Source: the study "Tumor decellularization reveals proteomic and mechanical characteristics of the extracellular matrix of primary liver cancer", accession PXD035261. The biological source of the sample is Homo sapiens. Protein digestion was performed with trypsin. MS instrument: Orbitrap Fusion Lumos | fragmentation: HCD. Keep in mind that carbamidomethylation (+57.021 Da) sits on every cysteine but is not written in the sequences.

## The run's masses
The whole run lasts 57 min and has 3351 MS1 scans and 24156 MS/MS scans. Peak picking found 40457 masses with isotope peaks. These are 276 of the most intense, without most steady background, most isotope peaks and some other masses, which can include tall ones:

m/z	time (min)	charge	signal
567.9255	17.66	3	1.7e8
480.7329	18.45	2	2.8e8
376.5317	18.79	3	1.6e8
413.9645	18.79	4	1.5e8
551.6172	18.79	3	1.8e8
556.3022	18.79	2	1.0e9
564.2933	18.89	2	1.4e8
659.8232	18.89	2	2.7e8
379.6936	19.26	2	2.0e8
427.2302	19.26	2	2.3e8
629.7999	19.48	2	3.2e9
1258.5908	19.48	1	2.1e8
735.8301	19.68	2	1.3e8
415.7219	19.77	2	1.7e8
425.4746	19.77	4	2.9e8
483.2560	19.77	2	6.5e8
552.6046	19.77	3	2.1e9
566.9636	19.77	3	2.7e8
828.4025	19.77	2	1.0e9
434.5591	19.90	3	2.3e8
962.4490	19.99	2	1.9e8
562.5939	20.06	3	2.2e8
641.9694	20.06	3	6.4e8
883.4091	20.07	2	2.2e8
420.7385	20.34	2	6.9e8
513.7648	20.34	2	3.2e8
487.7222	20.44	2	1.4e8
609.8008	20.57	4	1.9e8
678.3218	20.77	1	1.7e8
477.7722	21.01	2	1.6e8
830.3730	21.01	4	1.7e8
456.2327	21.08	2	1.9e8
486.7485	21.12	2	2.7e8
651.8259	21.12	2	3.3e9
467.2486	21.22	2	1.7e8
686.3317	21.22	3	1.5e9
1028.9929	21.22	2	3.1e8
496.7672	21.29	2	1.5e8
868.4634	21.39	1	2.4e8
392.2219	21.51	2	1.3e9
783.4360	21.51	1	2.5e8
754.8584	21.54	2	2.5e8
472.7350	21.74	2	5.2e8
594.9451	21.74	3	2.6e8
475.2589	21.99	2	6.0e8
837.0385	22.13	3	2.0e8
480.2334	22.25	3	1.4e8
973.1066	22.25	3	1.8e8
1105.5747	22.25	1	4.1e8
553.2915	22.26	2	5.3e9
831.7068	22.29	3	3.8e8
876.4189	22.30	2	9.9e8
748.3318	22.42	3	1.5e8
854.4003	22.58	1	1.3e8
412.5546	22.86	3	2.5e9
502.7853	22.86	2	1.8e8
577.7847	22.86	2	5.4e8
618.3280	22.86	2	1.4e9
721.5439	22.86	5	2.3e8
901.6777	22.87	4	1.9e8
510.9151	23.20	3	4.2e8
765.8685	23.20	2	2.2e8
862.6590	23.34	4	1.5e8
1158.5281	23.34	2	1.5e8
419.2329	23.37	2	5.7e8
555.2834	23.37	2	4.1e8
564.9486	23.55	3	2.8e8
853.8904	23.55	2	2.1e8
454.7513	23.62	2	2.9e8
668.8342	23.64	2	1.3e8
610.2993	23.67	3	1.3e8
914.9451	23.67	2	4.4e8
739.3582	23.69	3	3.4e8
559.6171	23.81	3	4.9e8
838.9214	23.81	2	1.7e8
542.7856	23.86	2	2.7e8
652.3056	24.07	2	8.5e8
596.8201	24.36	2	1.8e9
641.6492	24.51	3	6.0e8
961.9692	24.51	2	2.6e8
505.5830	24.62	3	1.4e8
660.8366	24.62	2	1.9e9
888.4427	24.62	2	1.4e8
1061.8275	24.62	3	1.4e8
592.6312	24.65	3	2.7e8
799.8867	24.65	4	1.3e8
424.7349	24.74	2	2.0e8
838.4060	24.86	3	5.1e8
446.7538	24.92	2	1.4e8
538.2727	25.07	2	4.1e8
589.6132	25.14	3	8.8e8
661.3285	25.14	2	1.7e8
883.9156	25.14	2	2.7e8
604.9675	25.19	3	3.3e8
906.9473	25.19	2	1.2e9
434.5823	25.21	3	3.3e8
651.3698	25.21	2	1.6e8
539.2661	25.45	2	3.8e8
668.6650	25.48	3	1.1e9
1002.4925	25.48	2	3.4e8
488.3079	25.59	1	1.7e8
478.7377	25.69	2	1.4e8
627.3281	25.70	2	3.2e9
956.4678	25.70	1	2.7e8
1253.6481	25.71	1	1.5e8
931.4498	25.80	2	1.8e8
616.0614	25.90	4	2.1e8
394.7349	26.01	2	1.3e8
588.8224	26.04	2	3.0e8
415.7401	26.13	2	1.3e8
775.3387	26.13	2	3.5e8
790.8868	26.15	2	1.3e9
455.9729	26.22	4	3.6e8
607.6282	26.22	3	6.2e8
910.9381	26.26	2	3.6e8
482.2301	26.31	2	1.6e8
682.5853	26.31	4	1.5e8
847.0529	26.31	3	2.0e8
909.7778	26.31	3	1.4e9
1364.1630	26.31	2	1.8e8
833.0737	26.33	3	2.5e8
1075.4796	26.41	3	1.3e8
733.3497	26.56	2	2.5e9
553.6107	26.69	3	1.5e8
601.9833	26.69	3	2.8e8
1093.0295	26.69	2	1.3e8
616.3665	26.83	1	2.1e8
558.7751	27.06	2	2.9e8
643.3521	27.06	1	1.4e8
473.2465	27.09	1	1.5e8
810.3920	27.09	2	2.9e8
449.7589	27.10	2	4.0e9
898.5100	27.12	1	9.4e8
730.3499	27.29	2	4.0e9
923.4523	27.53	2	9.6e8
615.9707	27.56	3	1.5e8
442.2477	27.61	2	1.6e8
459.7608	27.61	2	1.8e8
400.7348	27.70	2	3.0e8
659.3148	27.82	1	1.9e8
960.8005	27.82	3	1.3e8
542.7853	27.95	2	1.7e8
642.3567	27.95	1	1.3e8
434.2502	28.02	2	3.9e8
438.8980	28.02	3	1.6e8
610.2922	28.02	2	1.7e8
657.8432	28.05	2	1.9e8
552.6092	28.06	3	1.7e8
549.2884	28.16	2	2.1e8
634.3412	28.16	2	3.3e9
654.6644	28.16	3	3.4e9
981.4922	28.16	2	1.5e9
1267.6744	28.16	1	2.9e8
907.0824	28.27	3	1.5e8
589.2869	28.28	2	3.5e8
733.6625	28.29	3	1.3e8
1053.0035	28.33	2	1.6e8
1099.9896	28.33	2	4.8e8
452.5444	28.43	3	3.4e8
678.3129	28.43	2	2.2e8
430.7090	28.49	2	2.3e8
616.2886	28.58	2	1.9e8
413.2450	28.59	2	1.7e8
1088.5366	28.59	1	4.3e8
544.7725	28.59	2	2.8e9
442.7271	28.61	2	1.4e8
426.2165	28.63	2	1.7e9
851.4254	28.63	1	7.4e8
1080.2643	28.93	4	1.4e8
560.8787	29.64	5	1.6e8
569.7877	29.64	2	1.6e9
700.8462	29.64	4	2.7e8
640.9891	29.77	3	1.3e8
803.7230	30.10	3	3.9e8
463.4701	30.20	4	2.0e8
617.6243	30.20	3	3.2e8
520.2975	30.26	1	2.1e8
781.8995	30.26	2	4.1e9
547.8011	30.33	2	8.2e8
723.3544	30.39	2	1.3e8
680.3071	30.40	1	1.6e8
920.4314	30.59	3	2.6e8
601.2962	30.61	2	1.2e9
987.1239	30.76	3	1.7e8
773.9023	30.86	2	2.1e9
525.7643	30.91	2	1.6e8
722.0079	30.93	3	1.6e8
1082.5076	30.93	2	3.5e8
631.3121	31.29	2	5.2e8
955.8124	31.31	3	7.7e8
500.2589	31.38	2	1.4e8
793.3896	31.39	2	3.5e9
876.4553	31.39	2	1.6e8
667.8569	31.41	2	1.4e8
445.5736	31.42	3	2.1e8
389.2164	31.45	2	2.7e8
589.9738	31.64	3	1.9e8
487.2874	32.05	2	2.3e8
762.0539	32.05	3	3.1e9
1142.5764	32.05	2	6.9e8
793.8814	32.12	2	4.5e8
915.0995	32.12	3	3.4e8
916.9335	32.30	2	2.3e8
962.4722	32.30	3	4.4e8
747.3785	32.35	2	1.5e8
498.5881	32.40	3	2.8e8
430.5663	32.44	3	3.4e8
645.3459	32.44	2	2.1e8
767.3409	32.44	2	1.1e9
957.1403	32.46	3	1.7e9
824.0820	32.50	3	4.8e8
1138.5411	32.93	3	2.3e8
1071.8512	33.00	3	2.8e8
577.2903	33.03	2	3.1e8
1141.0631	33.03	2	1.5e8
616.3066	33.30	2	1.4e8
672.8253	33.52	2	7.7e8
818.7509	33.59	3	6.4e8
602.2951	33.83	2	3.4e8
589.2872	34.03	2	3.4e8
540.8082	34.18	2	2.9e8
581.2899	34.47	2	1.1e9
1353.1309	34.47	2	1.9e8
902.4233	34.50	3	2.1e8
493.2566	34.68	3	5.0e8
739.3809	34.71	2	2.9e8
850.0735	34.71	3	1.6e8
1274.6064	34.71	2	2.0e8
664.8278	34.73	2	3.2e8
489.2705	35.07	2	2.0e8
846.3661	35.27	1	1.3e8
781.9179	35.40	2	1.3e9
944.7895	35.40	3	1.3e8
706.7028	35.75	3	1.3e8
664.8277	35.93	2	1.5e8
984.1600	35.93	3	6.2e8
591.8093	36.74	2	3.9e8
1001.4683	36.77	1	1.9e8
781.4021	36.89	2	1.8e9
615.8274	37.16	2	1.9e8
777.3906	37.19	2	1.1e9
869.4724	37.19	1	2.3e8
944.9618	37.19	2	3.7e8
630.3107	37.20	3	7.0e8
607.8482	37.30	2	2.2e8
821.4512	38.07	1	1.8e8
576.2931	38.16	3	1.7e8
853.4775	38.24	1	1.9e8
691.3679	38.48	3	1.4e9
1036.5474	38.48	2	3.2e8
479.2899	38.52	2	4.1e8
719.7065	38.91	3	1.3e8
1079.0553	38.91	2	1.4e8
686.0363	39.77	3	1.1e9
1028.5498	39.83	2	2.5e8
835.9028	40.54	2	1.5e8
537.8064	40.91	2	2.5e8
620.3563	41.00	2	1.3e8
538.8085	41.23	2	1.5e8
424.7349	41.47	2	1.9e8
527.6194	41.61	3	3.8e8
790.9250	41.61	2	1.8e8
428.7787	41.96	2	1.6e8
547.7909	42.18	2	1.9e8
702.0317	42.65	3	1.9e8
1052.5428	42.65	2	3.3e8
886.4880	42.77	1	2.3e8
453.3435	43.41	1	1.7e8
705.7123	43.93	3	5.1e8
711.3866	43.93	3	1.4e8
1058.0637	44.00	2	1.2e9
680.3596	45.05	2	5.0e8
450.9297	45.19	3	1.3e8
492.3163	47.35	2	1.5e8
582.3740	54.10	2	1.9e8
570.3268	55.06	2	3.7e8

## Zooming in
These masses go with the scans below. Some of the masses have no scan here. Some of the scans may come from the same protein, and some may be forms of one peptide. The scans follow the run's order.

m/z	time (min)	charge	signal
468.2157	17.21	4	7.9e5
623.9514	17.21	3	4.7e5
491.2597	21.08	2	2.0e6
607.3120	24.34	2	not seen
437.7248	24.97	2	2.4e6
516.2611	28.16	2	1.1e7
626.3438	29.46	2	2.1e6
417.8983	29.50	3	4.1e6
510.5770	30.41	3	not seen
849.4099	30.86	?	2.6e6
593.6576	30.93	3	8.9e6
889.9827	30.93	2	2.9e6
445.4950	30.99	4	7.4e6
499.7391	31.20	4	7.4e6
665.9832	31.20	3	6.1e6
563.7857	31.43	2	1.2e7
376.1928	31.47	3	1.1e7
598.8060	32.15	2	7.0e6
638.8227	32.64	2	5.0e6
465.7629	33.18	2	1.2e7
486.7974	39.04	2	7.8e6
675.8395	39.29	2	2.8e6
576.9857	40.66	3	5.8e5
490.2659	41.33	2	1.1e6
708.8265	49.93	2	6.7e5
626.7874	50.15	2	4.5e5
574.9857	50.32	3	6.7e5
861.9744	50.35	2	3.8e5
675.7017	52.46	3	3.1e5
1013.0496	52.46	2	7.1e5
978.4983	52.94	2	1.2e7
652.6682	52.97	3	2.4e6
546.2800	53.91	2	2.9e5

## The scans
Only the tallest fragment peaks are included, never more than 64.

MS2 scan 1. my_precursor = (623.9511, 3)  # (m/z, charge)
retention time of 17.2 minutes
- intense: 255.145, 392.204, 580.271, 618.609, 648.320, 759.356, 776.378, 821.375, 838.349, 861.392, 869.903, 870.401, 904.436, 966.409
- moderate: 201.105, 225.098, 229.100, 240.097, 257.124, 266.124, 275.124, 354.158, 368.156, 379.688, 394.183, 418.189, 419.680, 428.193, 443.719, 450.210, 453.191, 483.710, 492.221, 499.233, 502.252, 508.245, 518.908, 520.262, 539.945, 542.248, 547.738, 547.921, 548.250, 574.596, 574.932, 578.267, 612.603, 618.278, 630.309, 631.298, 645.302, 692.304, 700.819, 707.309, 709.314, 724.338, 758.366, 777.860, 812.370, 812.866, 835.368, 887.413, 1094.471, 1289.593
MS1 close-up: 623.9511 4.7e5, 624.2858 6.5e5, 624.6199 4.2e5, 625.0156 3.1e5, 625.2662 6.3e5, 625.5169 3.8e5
What it could be:
* MPSHQGAEQQQQQHHV (very strong, 99%)
Peak assignments:
870.401	y15^2+i
869.903	y15^2
838.349	b8
255.145	y2
759.356	y6-NH3
966.409	b9
392.204	y3
776.378	y6
580.271	y15^3
821.375	y14^2
648.320	y5
904.436	y7
861.392	y15-NH3^2
618.609	parent-NH3^3+i
700.819	y12-NH3^2
887.413	y7-NH3
777.860	y13^2
631.298	y5-NH3
709.314	b7
578.267	internal-PSHQGA
483.710	b9^2
520.262	y4
645.302	y11^2
547.738	b10^2
812.866	y14-NH3^2
450.210	internal-PSHQ
257.124	internal-QQ
618.278	parent-NH3^3
1094.471	b10
225.098	internal-SH
201.105	a2
1289.593	y11
266.124	internal-HQ
812.370	y14-H2O^2
502.252	y4-H2O
275.124	internal-HH
518.908	y13^3
419.680	b8^2
394.183	internal-QQH
229.100	b2
547.921	y14^3
453.191	b4

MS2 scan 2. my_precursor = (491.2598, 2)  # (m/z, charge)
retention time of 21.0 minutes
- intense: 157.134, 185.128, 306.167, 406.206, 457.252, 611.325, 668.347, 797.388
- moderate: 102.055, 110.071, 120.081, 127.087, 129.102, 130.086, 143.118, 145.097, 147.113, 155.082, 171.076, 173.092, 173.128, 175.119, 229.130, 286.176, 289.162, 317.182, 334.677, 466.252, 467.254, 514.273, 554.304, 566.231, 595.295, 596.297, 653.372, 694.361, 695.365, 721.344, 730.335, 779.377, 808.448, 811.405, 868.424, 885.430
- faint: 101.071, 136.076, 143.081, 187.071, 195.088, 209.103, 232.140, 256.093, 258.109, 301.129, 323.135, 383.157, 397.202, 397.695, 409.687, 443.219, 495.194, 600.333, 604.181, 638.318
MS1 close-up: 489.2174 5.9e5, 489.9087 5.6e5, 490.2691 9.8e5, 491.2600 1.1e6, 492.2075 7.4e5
What it could be:
* LAEGPGPAGGR (very strong, 99%)
Peak assignments:
668.347	y8
611.325	y7
797.388	y9
185.128	b2
157.134	a2
306.167	y7^2
457.252	y5
868.424	y10
514.273	y6
175.119	y1
155.082	internal-GP
334.677	y8^2
127.087	internal-GP-CO
286.176	a3
289.162	y3
229.130	y5^2
779.377	y9-H2O
102.055	immonium E
258.109	internal-AEG
187.071	internal-EG
232.140	y2

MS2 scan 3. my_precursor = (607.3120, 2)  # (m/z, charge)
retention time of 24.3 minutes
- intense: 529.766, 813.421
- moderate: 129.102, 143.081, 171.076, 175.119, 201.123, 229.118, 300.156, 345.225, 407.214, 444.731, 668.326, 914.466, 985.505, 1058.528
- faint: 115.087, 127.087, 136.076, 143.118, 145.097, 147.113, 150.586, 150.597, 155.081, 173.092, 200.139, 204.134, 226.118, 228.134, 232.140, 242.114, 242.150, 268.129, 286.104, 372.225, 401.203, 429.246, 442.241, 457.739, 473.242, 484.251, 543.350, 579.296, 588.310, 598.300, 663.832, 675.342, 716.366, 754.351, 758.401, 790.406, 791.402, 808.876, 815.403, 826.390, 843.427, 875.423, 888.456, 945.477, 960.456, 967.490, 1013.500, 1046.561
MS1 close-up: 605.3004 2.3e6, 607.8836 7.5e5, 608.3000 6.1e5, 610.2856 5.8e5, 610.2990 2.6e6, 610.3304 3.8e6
What it could be:
* VEATPQQDIGR (very strong, 99%)
Peak assignments:
813.421	y7
229.118	b2
985.505	y9
407.214	y7^2
201.123	a2
300.156	b3
914.466	y8
175.119	y1
345.225	y3
155.081	internal-AT-H2O
226.118	internal-PQ
588.310	y5
145.097	internal-AT-CO
173.092	internal-AT
401.203	b4
716.366	y6
484.251	y9-H2O^2
457.739	y8^2
967.490	y9-H2O
232.140	y2
442.241	y4-H2O

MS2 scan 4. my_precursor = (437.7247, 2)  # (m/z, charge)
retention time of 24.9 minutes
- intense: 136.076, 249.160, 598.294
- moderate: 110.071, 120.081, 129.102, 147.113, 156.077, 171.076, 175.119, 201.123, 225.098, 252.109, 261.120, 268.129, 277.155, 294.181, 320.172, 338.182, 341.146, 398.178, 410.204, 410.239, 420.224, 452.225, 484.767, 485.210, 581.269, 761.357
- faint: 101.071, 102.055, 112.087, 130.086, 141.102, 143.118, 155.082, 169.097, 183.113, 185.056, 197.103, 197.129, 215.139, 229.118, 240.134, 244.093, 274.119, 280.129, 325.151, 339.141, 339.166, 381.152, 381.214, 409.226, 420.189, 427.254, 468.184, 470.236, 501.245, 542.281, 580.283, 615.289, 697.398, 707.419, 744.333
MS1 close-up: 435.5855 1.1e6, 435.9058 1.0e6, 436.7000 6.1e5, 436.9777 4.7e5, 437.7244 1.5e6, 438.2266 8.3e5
What it could be:
* LYLSHNQ (very strong, 99%)
Peak assignments:
249.160	a2
136.076	immonium Y
598.294	y5
398.178	y3
485.210	y4
110.071	immonium H
761.357	y6
277.155	b2
338.182	internal-LSH
261.120	y2
452.225	internal-LSHN
225.098	internal-SH
581.269	y5-NH3
252.109	internal-HN
320.172	internal-LSH-H2O
201.123	internal-LS
244.093	y2-NH3
183.113	internal-LS-H2O
339.141	internal-SHN
468.184	y4-NH3
580.283	y5-H2O
744.333	y6-NH3
501.245	internal-YLSH
197.103	internal-SH-CO
381.152	y3-NH3
101.071	immonium Q

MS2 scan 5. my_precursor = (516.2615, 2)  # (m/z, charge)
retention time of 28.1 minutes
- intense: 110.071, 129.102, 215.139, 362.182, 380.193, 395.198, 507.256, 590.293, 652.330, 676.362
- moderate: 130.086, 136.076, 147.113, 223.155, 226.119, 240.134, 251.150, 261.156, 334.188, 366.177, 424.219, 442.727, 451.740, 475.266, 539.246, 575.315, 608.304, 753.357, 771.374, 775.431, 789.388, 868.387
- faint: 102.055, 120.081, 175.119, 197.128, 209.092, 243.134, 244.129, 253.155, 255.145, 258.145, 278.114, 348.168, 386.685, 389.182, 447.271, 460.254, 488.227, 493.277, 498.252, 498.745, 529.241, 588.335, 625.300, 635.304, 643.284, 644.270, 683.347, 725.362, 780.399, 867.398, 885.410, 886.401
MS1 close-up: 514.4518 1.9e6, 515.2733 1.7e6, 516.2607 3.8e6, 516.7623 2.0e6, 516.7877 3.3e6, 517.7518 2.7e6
What it could be:
* ELHLDYNK (very strong, 99%)
Peak assignments:
395.198	y6^2
129.102	y1-H2O
507.256	parent-H2O^2
652.330	y5
590.293	b5-H2O
362.182	b3-H2O
380.193	b3
110.071	immonium H
215.139	a2
789.388	y6
147.113	y1
539.246	y4
424.219	y3
136.076	immonium Y
251.150	internal-LH
608.304	b5
130.086	y1-NH3
261.156	y2
366.177	internal-HLD
868.387	b7-NH3
451.740	y7^2
771.374	b6
475.266	b4-H2O
753.357	b6-H2O
223.155	internal-LH-CO
244.129	y2-NH3
529.241	internal-HLDY
493.277	b4
867.398	b7-H2O
885.410	b7
386.685	y6-NH3^2
635.304	y5-NH3
278.114	internal-YN
243.134	b2
102.055	a1

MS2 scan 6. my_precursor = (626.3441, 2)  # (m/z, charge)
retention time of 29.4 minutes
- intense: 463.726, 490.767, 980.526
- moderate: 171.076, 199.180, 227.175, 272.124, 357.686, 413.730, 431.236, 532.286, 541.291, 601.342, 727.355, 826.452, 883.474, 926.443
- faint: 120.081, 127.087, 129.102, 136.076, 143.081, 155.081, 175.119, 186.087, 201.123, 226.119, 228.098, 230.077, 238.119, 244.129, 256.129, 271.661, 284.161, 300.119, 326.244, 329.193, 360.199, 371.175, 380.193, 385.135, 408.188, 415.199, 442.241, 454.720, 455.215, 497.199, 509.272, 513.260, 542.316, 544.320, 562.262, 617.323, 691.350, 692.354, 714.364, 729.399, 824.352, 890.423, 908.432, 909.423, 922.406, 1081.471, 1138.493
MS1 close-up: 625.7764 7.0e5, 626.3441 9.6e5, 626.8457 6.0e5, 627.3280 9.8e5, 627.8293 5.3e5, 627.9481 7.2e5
What it could be:
* LLVPDGDGRPGR (very strong, 99%)
Peak assignments:
463.726	y9^2
357.686	y7^2
227.175	b2
926.443	y9
199.180	a2
542.316	y5
908.432	y9-H2O
513.260	y10^2
175.119	y1
909.423	y9-NH3
714.364	y7
329.193	y3
385.135	internal-PDGD
455.215	y9-NH3^2
415.199	y8^2
230.077	internal-GDG
454.720	y9-H2O^2
326.244	b3

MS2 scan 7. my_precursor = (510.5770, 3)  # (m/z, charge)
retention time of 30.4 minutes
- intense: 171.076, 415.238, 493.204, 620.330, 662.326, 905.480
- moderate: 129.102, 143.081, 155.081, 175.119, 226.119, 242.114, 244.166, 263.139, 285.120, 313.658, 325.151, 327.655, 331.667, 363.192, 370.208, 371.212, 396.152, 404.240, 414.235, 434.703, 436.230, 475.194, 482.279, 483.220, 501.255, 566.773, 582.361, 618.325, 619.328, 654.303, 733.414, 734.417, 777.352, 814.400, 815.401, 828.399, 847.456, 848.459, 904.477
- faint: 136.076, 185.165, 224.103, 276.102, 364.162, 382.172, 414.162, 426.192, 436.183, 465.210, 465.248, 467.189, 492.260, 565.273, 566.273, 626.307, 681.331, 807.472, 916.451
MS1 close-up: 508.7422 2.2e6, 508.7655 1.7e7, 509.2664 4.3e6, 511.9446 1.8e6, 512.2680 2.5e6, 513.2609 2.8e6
What it could be:
* CDKLHVDPENFR (very strong, 99%)
Peak assignments:
662.326	y5
434.703	b7^2
331.667	y5^2
777.352	y6
654.303	b5
327.655	b5^2
436.230	y3
175.119	y1
426.192	b7-NH3^2
565.273	y4
626.307	a5
465.248	internal-LHVD

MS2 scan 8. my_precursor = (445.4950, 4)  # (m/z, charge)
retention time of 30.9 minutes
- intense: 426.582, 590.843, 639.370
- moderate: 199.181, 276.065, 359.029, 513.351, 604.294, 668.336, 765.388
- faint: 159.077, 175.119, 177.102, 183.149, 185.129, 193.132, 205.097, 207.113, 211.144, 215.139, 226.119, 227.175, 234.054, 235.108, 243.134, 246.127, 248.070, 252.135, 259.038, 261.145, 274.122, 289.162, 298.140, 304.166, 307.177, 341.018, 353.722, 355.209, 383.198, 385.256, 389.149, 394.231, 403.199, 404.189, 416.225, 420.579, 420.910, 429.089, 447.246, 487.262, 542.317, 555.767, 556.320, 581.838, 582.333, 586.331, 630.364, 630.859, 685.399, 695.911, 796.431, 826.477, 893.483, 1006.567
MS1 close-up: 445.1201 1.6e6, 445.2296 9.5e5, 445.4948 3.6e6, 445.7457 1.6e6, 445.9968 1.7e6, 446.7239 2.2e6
What it could be:
* DCILPPTRPTDKPLR (very strong, 99%)
Peak assignments:
590.843	y10^2
426.582	y11^3
639.370	y11^2
513.351	y4
276.065	b2
199.181	internal-IL-CO
668.336	internal-PTRPTD
385.256	y3
394.231	y10^3
175.119	y1
582.333	y10-NH3^2
248.070	a2
630.859	y11-NH3^2
183.149	internal-LP-CO
542.317	y9^2
826.477	y7
246.127	internal-CI-CO
389.149	b3
227.175	internal-IL
581.838	y10-H2O^2
695.911	y12^2
193.132	y3^2
211.144	internal-LP
630.364	y11-H2O^2
274.122	internal-CI
355.209	internal-PTR

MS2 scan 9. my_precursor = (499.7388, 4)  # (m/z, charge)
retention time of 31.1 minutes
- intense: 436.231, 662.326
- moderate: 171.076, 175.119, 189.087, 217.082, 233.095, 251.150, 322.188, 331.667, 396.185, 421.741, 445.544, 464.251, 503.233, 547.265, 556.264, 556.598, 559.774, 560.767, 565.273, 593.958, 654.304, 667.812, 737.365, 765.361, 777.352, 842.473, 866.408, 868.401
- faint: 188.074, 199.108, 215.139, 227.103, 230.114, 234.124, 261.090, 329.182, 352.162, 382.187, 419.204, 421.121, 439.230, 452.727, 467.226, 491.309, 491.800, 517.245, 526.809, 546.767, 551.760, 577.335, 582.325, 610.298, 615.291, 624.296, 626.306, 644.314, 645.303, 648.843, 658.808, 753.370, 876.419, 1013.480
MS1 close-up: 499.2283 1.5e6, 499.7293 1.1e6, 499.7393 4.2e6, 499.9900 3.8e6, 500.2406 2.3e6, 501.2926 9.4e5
Against scan 7, the neutral mass is about 466.22 Da heavier. The peaks in common include scan 7's y1, y3, y4, y5, y5^2 and y6. Moved by the same mass, divided by the ion's charge: that scan's b5^2 to 560.767 (b9^2 here), b7^2 to 667.812 (b11^2 here).
What it could be:
* SELHCDKLHVDPENFR (very strong, 99%)
Peak assignments:
662.326	y5
436.231	y3
189.087	a2
667.812	b11^2
331.667	y5^2
560.767	b9^2
445.544	b11^3
217.082	b2
556.598	y13^3+i
251.150	internal-LH
556.264	y13^3
565.273	y4
777.352	y6
593.958	y14^3
765.361	y12^2
547.265	y4-H2O
322.188	y2
175.119	y1
645.303	y5-NH3
876.419	y7
352.162	internal-HVD
658.808	b11-H2O^2
610.298	b10^2
227.103	internal-PE
467.226	b4
551.760	b9-H2O^2
199.108	internal-PE-CO
419.204	y3-NH3
1013.480	y8
644.314	y5-H2O
439.230	a4
517.245	internal-CDKL

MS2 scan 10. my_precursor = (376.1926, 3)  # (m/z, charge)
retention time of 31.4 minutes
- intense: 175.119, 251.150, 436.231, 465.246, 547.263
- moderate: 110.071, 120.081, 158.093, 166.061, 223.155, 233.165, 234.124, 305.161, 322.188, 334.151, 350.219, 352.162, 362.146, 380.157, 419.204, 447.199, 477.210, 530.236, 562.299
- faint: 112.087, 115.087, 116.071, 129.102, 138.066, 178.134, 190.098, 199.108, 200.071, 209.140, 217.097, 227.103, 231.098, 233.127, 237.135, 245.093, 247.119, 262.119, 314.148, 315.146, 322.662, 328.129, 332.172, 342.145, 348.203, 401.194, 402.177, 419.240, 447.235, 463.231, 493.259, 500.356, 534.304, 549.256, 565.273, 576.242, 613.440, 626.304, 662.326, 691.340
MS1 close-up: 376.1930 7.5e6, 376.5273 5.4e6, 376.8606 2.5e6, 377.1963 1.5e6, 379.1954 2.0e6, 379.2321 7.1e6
Against scan 7, this peptide measures about 403.15 Da lighter. The peaks in common include scan 7's y1, y3, y4 and y5. Moved by the same mass, divided by the ion's charge: that scan's b5 to 251.150 (b2 here), b7^2 to 233.127 (b4^2 here).
What it could be:
* LHVDPENFR (very strong, 99%)
Peak assignments:
465.246	b4
436.231	y3
251.150	b2
175.119	y1
547.263	y4-H2O
322.188	y2
234.124	internal-NF-CO
120.081	immonium F
352.162	internal-HVD
110.071	immonium H
419.204	y3-NH3
350.219	b3
223.155	a2
562.299	b5
158.093	y1-NH3
305.161	y2-NH3
237.135	internal-HV
565.273	y4
447.235	b4-H2O
233.127	b4^2
209.140	internal-HV-CO
534.304	a5
227.103	internal-PE
199.108	internal-PE-CO
112.087	immonium R-NH3
262.119	internal-NF
322.662	y5-H2O^2
691.340	b6
662.326	y5

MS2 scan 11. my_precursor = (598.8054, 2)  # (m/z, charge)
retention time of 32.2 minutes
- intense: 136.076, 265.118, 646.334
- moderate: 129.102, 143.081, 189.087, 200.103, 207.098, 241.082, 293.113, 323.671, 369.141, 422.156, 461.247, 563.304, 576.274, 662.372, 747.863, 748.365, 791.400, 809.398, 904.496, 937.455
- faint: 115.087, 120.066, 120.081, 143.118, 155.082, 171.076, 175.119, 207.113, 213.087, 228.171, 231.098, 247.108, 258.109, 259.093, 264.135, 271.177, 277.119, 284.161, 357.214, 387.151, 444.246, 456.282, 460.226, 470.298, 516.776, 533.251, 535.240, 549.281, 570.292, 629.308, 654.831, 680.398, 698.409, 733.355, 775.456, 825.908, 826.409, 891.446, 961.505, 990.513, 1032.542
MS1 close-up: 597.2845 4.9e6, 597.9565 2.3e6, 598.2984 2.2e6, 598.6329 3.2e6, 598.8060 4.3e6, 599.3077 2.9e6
What it could be:
* YEEIVKEVST (very strong, 99%)
Peak assignments:
136.076	immonium Y
265.118	a2
293.113	b2
422.156	b3
904.496	y8
563.304	y5
662.372	y6
207.098	y2
189.087	y2-H2O
120.066	y1
891.446	b7
990.513	b8
357.214	internal-VKE
775.456	y7
535.240	b4
470.298	internal-EIVK
456.282	internal-VKEV
444.246	internal-KEVS

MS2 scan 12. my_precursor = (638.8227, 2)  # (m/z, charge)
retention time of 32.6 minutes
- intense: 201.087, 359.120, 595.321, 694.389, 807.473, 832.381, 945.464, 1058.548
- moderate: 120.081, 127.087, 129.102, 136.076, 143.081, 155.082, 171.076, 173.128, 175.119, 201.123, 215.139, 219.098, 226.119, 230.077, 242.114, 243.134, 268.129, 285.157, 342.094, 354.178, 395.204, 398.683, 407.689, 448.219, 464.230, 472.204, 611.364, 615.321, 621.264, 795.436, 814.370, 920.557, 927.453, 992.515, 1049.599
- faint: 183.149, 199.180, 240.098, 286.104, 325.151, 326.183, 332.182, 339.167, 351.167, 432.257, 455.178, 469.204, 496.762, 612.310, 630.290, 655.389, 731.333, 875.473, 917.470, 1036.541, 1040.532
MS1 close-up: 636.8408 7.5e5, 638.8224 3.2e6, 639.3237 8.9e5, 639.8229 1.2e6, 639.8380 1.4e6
What it could be:
* KDGNASGTTLLEA (strong, 90%)
Peak assignments:
945.464	b10
201.087	y2-H2O
832.381	b9
1058.548	b11
814.370	b9-H2O
927.453	b10-H2O
219.098	y2
226.119	b2-H2O
407.689	b9-H2O^2
464.230	b10-H2O^2
917.470	a10
731.333	b8
1040.532	b11-H2O
630.290	b7
469.204	b5-NH3
332.182	y3

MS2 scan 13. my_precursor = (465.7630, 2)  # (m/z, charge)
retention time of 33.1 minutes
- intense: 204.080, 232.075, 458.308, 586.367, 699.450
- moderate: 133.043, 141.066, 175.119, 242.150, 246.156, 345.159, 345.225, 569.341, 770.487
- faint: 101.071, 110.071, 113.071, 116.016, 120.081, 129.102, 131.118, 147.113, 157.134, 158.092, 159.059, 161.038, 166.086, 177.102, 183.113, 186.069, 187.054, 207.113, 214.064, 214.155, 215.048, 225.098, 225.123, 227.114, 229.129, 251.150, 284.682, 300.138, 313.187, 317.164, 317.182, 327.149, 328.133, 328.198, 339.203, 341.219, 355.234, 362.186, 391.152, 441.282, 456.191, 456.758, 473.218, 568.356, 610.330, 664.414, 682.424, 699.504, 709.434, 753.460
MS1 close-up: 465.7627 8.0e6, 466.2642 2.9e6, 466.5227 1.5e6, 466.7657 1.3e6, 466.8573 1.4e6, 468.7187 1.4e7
What it could be:
* CALQIVAR (very strong, 99%)
Peak assignments:
699.450	y6
586.367	y5
204.080	a2
232.075	b2
458.308	y4
345.159	b3
345.225	y3
770.487	y7
133.043	a1
569.341	y5-NH3
175.119	y1
246.156	y2
242.150	internal-LQ
456.758	parent-H2O^2
473.218	b4
682.424	y6-NH3
229.129	y2-NH3
214.064	b2-H2O
355.234	internal-LQI
328.198	y3-NH3
317.164	a3
753.460	y7-NH3
101.071	immonium Q
313.187	internal-ALQ
456.191	b4-NH3
158.092	y1-NH3
214.155	internal-LQ-CO
327.149	b3-H2O
341.219	internal-QIV
441.282	y4-NH3

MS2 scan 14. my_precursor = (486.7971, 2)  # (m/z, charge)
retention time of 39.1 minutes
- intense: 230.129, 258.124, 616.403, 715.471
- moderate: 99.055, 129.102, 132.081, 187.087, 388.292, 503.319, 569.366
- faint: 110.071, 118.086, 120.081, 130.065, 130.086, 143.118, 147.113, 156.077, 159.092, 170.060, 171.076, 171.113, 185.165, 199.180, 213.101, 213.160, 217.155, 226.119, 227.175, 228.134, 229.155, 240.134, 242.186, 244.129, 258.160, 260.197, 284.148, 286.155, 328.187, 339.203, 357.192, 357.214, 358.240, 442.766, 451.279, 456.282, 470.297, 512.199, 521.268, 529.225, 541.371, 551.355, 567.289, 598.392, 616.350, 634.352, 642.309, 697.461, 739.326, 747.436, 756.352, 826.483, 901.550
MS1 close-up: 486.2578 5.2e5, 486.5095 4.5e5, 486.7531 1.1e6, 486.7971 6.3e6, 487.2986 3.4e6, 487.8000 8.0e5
What it could be:
* AWVLDKLK (very strong, 99%)
Peak assignments:
715.471	y6
258.124	b2
616.403	y5
230.129	a2
503.319	y4
129.102	y1-H2O
388.292	y3
244.129	internal-DK
357.192	b3
451.279	y7^2
470.297	internal-LDKL
456.282	internal-VLDK
260.197	y2
357.214	internal-LDK
258.160	internal-WV-CO
147.113	y1
442.766	y7-NH3^2
159.092	immonium W
901.550	y7
697.461	y6-H2O
328.187	internal-VLD
130.086	y1-NH3
358.240	y6^2
598.392	y5-H2O
286.155	internal-WV
567.289	b5-H2O
826.483	b7
213.160	internal-VL
185.165	internal-VL-CO
242.186	y2-H2O

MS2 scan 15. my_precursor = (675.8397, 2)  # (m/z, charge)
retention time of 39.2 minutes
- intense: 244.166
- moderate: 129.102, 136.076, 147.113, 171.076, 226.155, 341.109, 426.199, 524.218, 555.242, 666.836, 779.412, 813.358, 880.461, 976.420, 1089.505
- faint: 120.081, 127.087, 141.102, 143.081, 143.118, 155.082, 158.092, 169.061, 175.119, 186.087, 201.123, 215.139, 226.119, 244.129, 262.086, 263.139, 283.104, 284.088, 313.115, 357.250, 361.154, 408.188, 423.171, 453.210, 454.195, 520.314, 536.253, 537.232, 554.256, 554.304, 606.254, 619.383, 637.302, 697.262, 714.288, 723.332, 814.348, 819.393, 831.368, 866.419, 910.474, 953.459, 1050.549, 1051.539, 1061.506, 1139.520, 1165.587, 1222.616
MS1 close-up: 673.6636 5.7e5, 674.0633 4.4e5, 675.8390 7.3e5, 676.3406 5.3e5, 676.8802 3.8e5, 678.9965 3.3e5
What it could be:
* QGDGLTCVYIPK (very strong, 99%)
Peak assignments:
244.166	y2
976.420	b9-H2O
880.461	y7
1089.505	b10-H2O
341.109	b4-NH3
666.836	parent-H2O^2
226.155	y2-H2O
129.102	y1-H2O
779.412	y6
147.113	y1
555.242	b6-NH3
136.076	immonium Y
524.218	internal-TCVY
813.358	b8-H2O
357.250	y3
186.087	b2
423.171	internal-CVY
520.314	y4
284.088	b3-NH3
361.154	internal-TCV
169.061	b2-NH3
454.195	b5-NH3
1165.587	y10
814.348	b8-NH3
619.383	y5
283.104	b3-H2O
1222.616	y11
453.210	b5-H2O
215.139	internal-LT
536.253	internal-CVYI
262.086	internal-TC
158.092	a2
263.139	internal-VY
714.288	b7-H2O
554.256	b6-H2O
831.368	b8

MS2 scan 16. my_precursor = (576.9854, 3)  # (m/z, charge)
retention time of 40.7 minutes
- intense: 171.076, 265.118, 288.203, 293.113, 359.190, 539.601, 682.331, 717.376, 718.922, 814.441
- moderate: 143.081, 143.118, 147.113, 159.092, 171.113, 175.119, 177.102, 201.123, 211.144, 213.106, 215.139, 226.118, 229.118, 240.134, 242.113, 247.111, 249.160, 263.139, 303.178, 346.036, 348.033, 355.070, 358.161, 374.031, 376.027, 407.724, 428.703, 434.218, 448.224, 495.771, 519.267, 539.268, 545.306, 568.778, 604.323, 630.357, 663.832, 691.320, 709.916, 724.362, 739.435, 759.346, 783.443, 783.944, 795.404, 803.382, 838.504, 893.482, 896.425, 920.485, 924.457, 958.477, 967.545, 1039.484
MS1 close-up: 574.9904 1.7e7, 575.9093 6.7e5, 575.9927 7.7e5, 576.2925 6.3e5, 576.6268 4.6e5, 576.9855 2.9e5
What it could be:
* YEEIVKEVSTYIKK (very strong, 99%)
Peak assignments:
265.118	a2
718.922	y12^2
293.113	b2
783.944	y13^2+i
967.545	y8
783.443	y13^2
147.113	y1
739.435	y6
709.916	y12-H2O^2
838.504	y7

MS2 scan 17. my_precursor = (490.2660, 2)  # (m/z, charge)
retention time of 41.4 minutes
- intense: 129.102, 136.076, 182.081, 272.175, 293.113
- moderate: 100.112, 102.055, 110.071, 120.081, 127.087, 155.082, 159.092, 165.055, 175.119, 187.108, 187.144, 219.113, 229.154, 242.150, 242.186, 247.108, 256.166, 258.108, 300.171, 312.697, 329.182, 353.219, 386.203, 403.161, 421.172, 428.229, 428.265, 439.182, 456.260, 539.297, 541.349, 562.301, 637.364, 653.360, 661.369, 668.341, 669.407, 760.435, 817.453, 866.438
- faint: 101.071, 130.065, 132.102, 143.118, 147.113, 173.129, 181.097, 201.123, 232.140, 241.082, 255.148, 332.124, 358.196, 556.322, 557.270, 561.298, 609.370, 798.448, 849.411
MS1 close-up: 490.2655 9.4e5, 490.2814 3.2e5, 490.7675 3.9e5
What it could be:
* LKWIQEY (very strong, 98%)
Peak assignments:
182.081	y1
136.076	immonium Y
293.113	y2-H2O
428.265	b3
421.172	y3-H2O
242.186	b2
159.092	immonium W
428.229	internal-WIQ
541.349	b4
866.438	y6
439.182	y3
102.055	immonium E
669.407	b5
798.448	b6
557.270	internal-WIQE
101.071	immonium Q
849.411	y6-NH3
556.322	internal-KWIQ

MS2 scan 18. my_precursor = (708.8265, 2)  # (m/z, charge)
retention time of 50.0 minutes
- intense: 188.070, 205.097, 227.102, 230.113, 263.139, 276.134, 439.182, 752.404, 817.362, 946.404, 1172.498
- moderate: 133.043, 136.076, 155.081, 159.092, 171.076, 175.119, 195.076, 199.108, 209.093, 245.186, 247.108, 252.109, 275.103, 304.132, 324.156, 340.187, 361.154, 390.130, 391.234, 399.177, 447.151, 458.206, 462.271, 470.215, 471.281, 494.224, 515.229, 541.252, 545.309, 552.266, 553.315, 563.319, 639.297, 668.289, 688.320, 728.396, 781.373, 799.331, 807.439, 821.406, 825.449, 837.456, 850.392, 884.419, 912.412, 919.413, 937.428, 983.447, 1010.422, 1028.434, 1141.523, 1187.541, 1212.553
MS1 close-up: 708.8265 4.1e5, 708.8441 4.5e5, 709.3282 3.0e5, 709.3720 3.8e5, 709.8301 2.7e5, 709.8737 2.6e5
What it could be:
* TQPPEDISCIAW (very strong, 99%)
Peak assignments:
205.097	y1
276.134	y2
230.113	b2
159.092	immonium W
1028.434	b9
1187.541	y10
781.373	b7
1212.553	b11
1010.422	b9-H2O
850.392	b8-H2O
1141.523	b10
668.289	b6
133.043	immonium C(cam)

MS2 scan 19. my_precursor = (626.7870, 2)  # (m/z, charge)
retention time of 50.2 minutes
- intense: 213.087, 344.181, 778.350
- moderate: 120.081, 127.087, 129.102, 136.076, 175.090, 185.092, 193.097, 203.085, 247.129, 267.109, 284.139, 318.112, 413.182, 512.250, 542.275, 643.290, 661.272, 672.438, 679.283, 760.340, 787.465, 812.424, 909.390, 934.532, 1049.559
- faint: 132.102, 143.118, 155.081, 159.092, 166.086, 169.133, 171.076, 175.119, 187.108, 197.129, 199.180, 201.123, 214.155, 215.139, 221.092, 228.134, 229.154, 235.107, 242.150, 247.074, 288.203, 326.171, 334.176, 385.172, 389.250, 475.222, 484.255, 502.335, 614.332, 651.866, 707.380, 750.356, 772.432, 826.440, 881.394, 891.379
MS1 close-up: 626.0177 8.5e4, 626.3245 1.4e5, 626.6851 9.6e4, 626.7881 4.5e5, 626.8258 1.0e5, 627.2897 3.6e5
What it could be:
* EHPWEVMPDL (very strong, 99%)
Peak assignments:
344.181	y3
778.350	b6
909.390	b7
512.250	internal-PWEV
413.182	internal-PWE
679.283	b5
760.340	b6-H2O
247.129	y2
661.272	b5-H2O
643.290	internal-PWEVM
267.109	b2
475.222	y4
881.394	a7
132.102	y1
326.171	y3-H2O
891.379	b7-H2O
159.092	immonium W
750.356	a6

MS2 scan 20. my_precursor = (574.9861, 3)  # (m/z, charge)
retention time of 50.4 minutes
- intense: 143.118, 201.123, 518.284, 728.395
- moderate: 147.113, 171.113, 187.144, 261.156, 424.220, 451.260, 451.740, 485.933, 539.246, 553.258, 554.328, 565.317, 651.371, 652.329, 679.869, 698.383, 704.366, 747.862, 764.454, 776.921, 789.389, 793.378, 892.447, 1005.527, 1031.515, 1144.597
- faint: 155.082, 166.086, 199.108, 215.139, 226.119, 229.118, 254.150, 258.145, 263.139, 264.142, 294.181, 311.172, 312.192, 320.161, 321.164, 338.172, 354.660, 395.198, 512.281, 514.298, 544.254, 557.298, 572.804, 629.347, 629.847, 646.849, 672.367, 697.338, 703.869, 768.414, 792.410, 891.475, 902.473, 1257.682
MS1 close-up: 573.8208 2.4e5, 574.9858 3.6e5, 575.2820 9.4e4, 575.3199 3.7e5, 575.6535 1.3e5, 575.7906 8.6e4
Relative to scan 5, this peptide measures about 691.43 Da heavier. Recurring here: that scan's y1, y2, y3, y4, y5, y6, y6^2 and y7^2.
What it could be:
* GLPPTLLELHLDYNK (very strong, 99%)
Peak assignments:
518.284	y13^3
728.395	y12^2
143.118	a2
776.921	y13^2
652.329	y5
485.933	y12^3
651.371	internal-PPTLLE
539.246	y4
171.113	b2
1031.515	y8
424.220	y3
147.113	y1
789.389	y6
679.869	y11^2
451.740	y7^2
261.156	y2
1144.597	y9
395.198	y6^2
294.181	internal-PTL-H2O
629.847	y10^2+i
312.192	internal-PTL
902.473	y7
629.347	y10^2
572.804	y9^2
1257.682	y10
768.414	y13-NH3^2

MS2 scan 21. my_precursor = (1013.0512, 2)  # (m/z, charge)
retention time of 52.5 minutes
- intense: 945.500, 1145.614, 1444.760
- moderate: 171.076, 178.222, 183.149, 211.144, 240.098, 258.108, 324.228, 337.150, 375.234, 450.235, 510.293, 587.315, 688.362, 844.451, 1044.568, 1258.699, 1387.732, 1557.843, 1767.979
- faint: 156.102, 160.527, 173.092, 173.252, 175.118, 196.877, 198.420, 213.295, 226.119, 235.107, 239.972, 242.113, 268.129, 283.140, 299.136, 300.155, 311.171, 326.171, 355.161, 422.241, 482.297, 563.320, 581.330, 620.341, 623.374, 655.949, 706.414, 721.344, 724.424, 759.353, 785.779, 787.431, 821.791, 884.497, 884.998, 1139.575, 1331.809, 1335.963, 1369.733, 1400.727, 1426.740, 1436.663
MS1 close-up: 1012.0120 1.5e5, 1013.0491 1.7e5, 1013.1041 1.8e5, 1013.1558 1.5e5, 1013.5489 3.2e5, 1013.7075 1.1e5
What it could be:
* EQPLLGELTVTGVTPDSLR (very strong, 99%)
Peak assignments:
1444.760	y14
945.500	y9
1145.614	y11
844.451	y8
1557.843	y15
1258.699	y12
1044.568	y10
211.144	internal-PL
258.108	b2
183.149	internal-PL-CO
688.362	y6
587.315	y5
375.234	y3
1767.979	y17
1387.732	y13
324.228	internal-PLL
510.293	internal-PLLGE
337.150	b3-H2O
240.098	b2-H2O
450.235	b4-H2O
787.431	y7
884.998	y17^2+i
355.161	b3
623.374	internal-PLLGEL
884.497	y17^2
175.118	y1
563.320	b5-H2O
620.341	b6-H2O
1426.740	y14-H2O
1369.733	y13-H2O
581.330	b5
300.155	internal-LGE
226.119	internal-QP

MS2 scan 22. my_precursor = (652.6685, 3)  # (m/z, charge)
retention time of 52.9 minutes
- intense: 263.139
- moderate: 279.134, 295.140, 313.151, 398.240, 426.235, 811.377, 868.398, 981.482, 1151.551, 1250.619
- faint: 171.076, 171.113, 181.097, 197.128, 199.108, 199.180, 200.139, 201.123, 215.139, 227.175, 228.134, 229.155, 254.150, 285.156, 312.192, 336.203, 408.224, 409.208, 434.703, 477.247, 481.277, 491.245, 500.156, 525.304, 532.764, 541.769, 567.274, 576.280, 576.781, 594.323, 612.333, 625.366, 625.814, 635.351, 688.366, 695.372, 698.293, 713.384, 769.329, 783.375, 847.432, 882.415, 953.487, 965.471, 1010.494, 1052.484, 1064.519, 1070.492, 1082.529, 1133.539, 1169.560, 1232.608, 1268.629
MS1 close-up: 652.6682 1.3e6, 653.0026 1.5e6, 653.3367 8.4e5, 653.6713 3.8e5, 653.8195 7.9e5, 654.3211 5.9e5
What it could be:
* VVHCSDLGLTSVPTNIPF (very strong, 99%)
Peak assignments:
263.139	y2
868.398	b8
313.151	internal-PTN
426.235	internal-PTNI
1250.619	b12-H2O
981.482	b9
295.140	internal-PTN-H2O
1151.551	b11-H2O
811.377	b7
698.293	b6
1268.629	b12
688.366	y6
336.203	b3
491.245	b9^2
1082.529	b10
1064.519	b10-H2O
199.108	internal-PT
181.097	internal-PT-H2O
576.781	b11-H2O^2+i
1169.560	b11
576.280	b11-H2O^2
953.487	a9
171.113	internal-LG
434.703	b8^2
532.764	b10-H2O^2
200.139	internal-NI-CO
500.156	internal-HCSD
541.769	b10^2
847.432	b16^2
215.139	internal-LT
625.814	b12-H2O^2
197.128	internal-VP
228.134	internal-NI

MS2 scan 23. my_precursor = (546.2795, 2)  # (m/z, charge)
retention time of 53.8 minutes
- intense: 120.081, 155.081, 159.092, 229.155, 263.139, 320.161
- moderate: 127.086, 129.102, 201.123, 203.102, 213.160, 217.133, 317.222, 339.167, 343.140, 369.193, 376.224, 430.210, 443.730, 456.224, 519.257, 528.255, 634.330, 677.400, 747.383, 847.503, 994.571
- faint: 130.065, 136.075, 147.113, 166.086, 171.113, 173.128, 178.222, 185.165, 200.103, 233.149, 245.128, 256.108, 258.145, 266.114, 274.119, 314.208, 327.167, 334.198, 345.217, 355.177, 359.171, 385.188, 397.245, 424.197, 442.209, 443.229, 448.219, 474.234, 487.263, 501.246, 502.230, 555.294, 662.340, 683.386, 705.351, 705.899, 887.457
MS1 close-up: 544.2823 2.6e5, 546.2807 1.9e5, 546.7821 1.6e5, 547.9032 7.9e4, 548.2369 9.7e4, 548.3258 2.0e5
What it could be:
* LSWSVAQGPF (very strong, 99%)
Peak assignments:
263.139	y2
320.161	y3
159.092	immonium W
120.081	immonium F
155.081	internal-GP
127.086	internal-GP-CO
201.123	b2
456.224	b4-H2O
369.193	b3-H2O
430.210	y4-H2O
519.257	y5
173.128	a2
555.294	b5-H2O
274.119	internal-SW
200.103	internal-AQ
245.128	y2-H2O
448.219	y4
166.086	y1
256.108	internal-SW-H2O
705.351	y7
502.230	y5-NH3
258.145	internal-SVA
474.234	b4
171.113	internal-VA

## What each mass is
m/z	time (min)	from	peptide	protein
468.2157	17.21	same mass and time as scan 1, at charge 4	MPSHQGAEQQQQQHHV	SEC31A
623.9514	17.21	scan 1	MPSHQGAEQQQQQHHV	SEC31A
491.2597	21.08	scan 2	LAEGPGPAGGR	METRN
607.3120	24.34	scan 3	VEATPQQDIGR	METRNL
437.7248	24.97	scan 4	LYLSHNQ	ASPN
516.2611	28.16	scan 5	ELHLDYNK	ASPN
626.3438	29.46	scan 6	LLVPDGDGRPGR	METRNL
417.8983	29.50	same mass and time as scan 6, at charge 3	LLVPDGDGRPGR	METRNL
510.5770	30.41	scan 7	CDKLHVDPENFR	HBB (or a close relative)
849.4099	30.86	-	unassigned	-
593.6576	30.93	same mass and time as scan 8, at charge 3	DCILPPTRPTDKPLR	EEF1A1 (or a close relative)
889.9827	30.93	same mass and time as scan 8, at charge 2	DCILPPTRPTDKPLR	EEF1A1 (or a close relative)
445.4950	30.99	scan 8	DCILPPTRPTDKPLR	EEF1A1 (or a close relative)
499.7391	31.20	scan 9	SELHCDKLHVDPENFR	HBB (or a close relative)
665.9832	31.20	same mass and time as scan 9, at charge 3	SELHCDKLHVDPENFR	HBB (or a close relative)
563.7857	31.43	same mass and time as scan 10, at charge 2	LHVDPENFR	HBB (or a close relative)
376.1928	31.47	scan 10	LHVDPENFR	HBB (or a close relative)
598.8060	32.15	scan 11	YEEIVKEVST	EEF1A1 (or a close relative)
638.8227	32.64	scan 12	KDGNASGTTLLEA	EEF1A1 (or a close relative)
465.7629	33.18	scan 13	CALQIVAR	CXCL12
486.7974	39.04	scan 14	AWVLDKLK	EEF1A1 (or a close relative)
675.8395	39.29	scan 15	QGDGLTCVYIPK	NPNT
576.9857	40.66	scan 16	YEEIVKEVSTYIKK	EEF1A1 (or a close relative)
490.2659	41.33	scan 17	LKWIQEY	CXCL12
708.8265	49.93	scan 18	TQPPEDISCIAW	SEC31A
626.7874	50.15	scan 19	EHPWEVMPDL	RPSA2 (or a close relative)
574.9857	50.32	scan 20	GLPPTLLELHLDYNK	ASPN
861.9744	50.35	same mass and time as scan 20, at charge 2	GLPPTLLELHLDYNK	ASPN
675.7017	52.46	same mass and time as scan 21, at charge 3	EQPLLGELTVTGVTPDSLR	TNXB
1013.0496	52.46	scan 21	EQPLLGELTVTGVTPDSLR	TNXB
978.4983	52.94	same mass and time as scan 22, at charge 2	VVHCSDLGLTSVPTNIPF	ASPN
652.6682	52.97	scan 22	VVHCSDLGLTSVPTNIPF	ASPN
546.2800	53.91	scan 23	LSWSVAQGPF	TNXB (or a close relative)

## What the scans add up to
- Scans 1 and 18: 2 peptides of Protein transport protein Sec31A (SEC31A, O94979). These scans cover residues 165-176 and 412-427 of its 1220 residues.
- Scans 3 and 6: 2 peptides of Meteorin-like protein (METRNL, Q641Q3). These scans cover residues 129-140 and 153-163 of its 311 residues.
- Scans 4, 5, 20 and 22: 4 peptides of Asporin (ASPN, Q9BXN1). These scans cover residues 85-102, 155-161 and 238-252 of its 380 residues.
- Scans 7, 9 and 10: 3 peptides of Hemoglobin subunit beta (HBB, P68871). These scans cover residues 90-105 of its 147 residues. Each could also come from a close relative.
- Scans 8, 11, 12, 14 and 16: 5 peptides of Elongation factor 1-alpha 1 (EEF1A1, P68104). These scans cover residues 57-64, 167-180, 219-231 and 233-247 of its 462 residues. Each could also come from a close relative.
- Scans 13 and 17: 2 peptides of Stromal cell-derived factor 1 (CXCL12, P48061). These scans cover residues 55-62 and 76-82 of its 93 residues.
- Scans 21 and 23: 2 peptides of Tenascin-X (TNXB, P22105). These scans cover residues 1260-1278 and 3574-3583 of its 4244 residues. 1 of the peptides could also come from a close relative.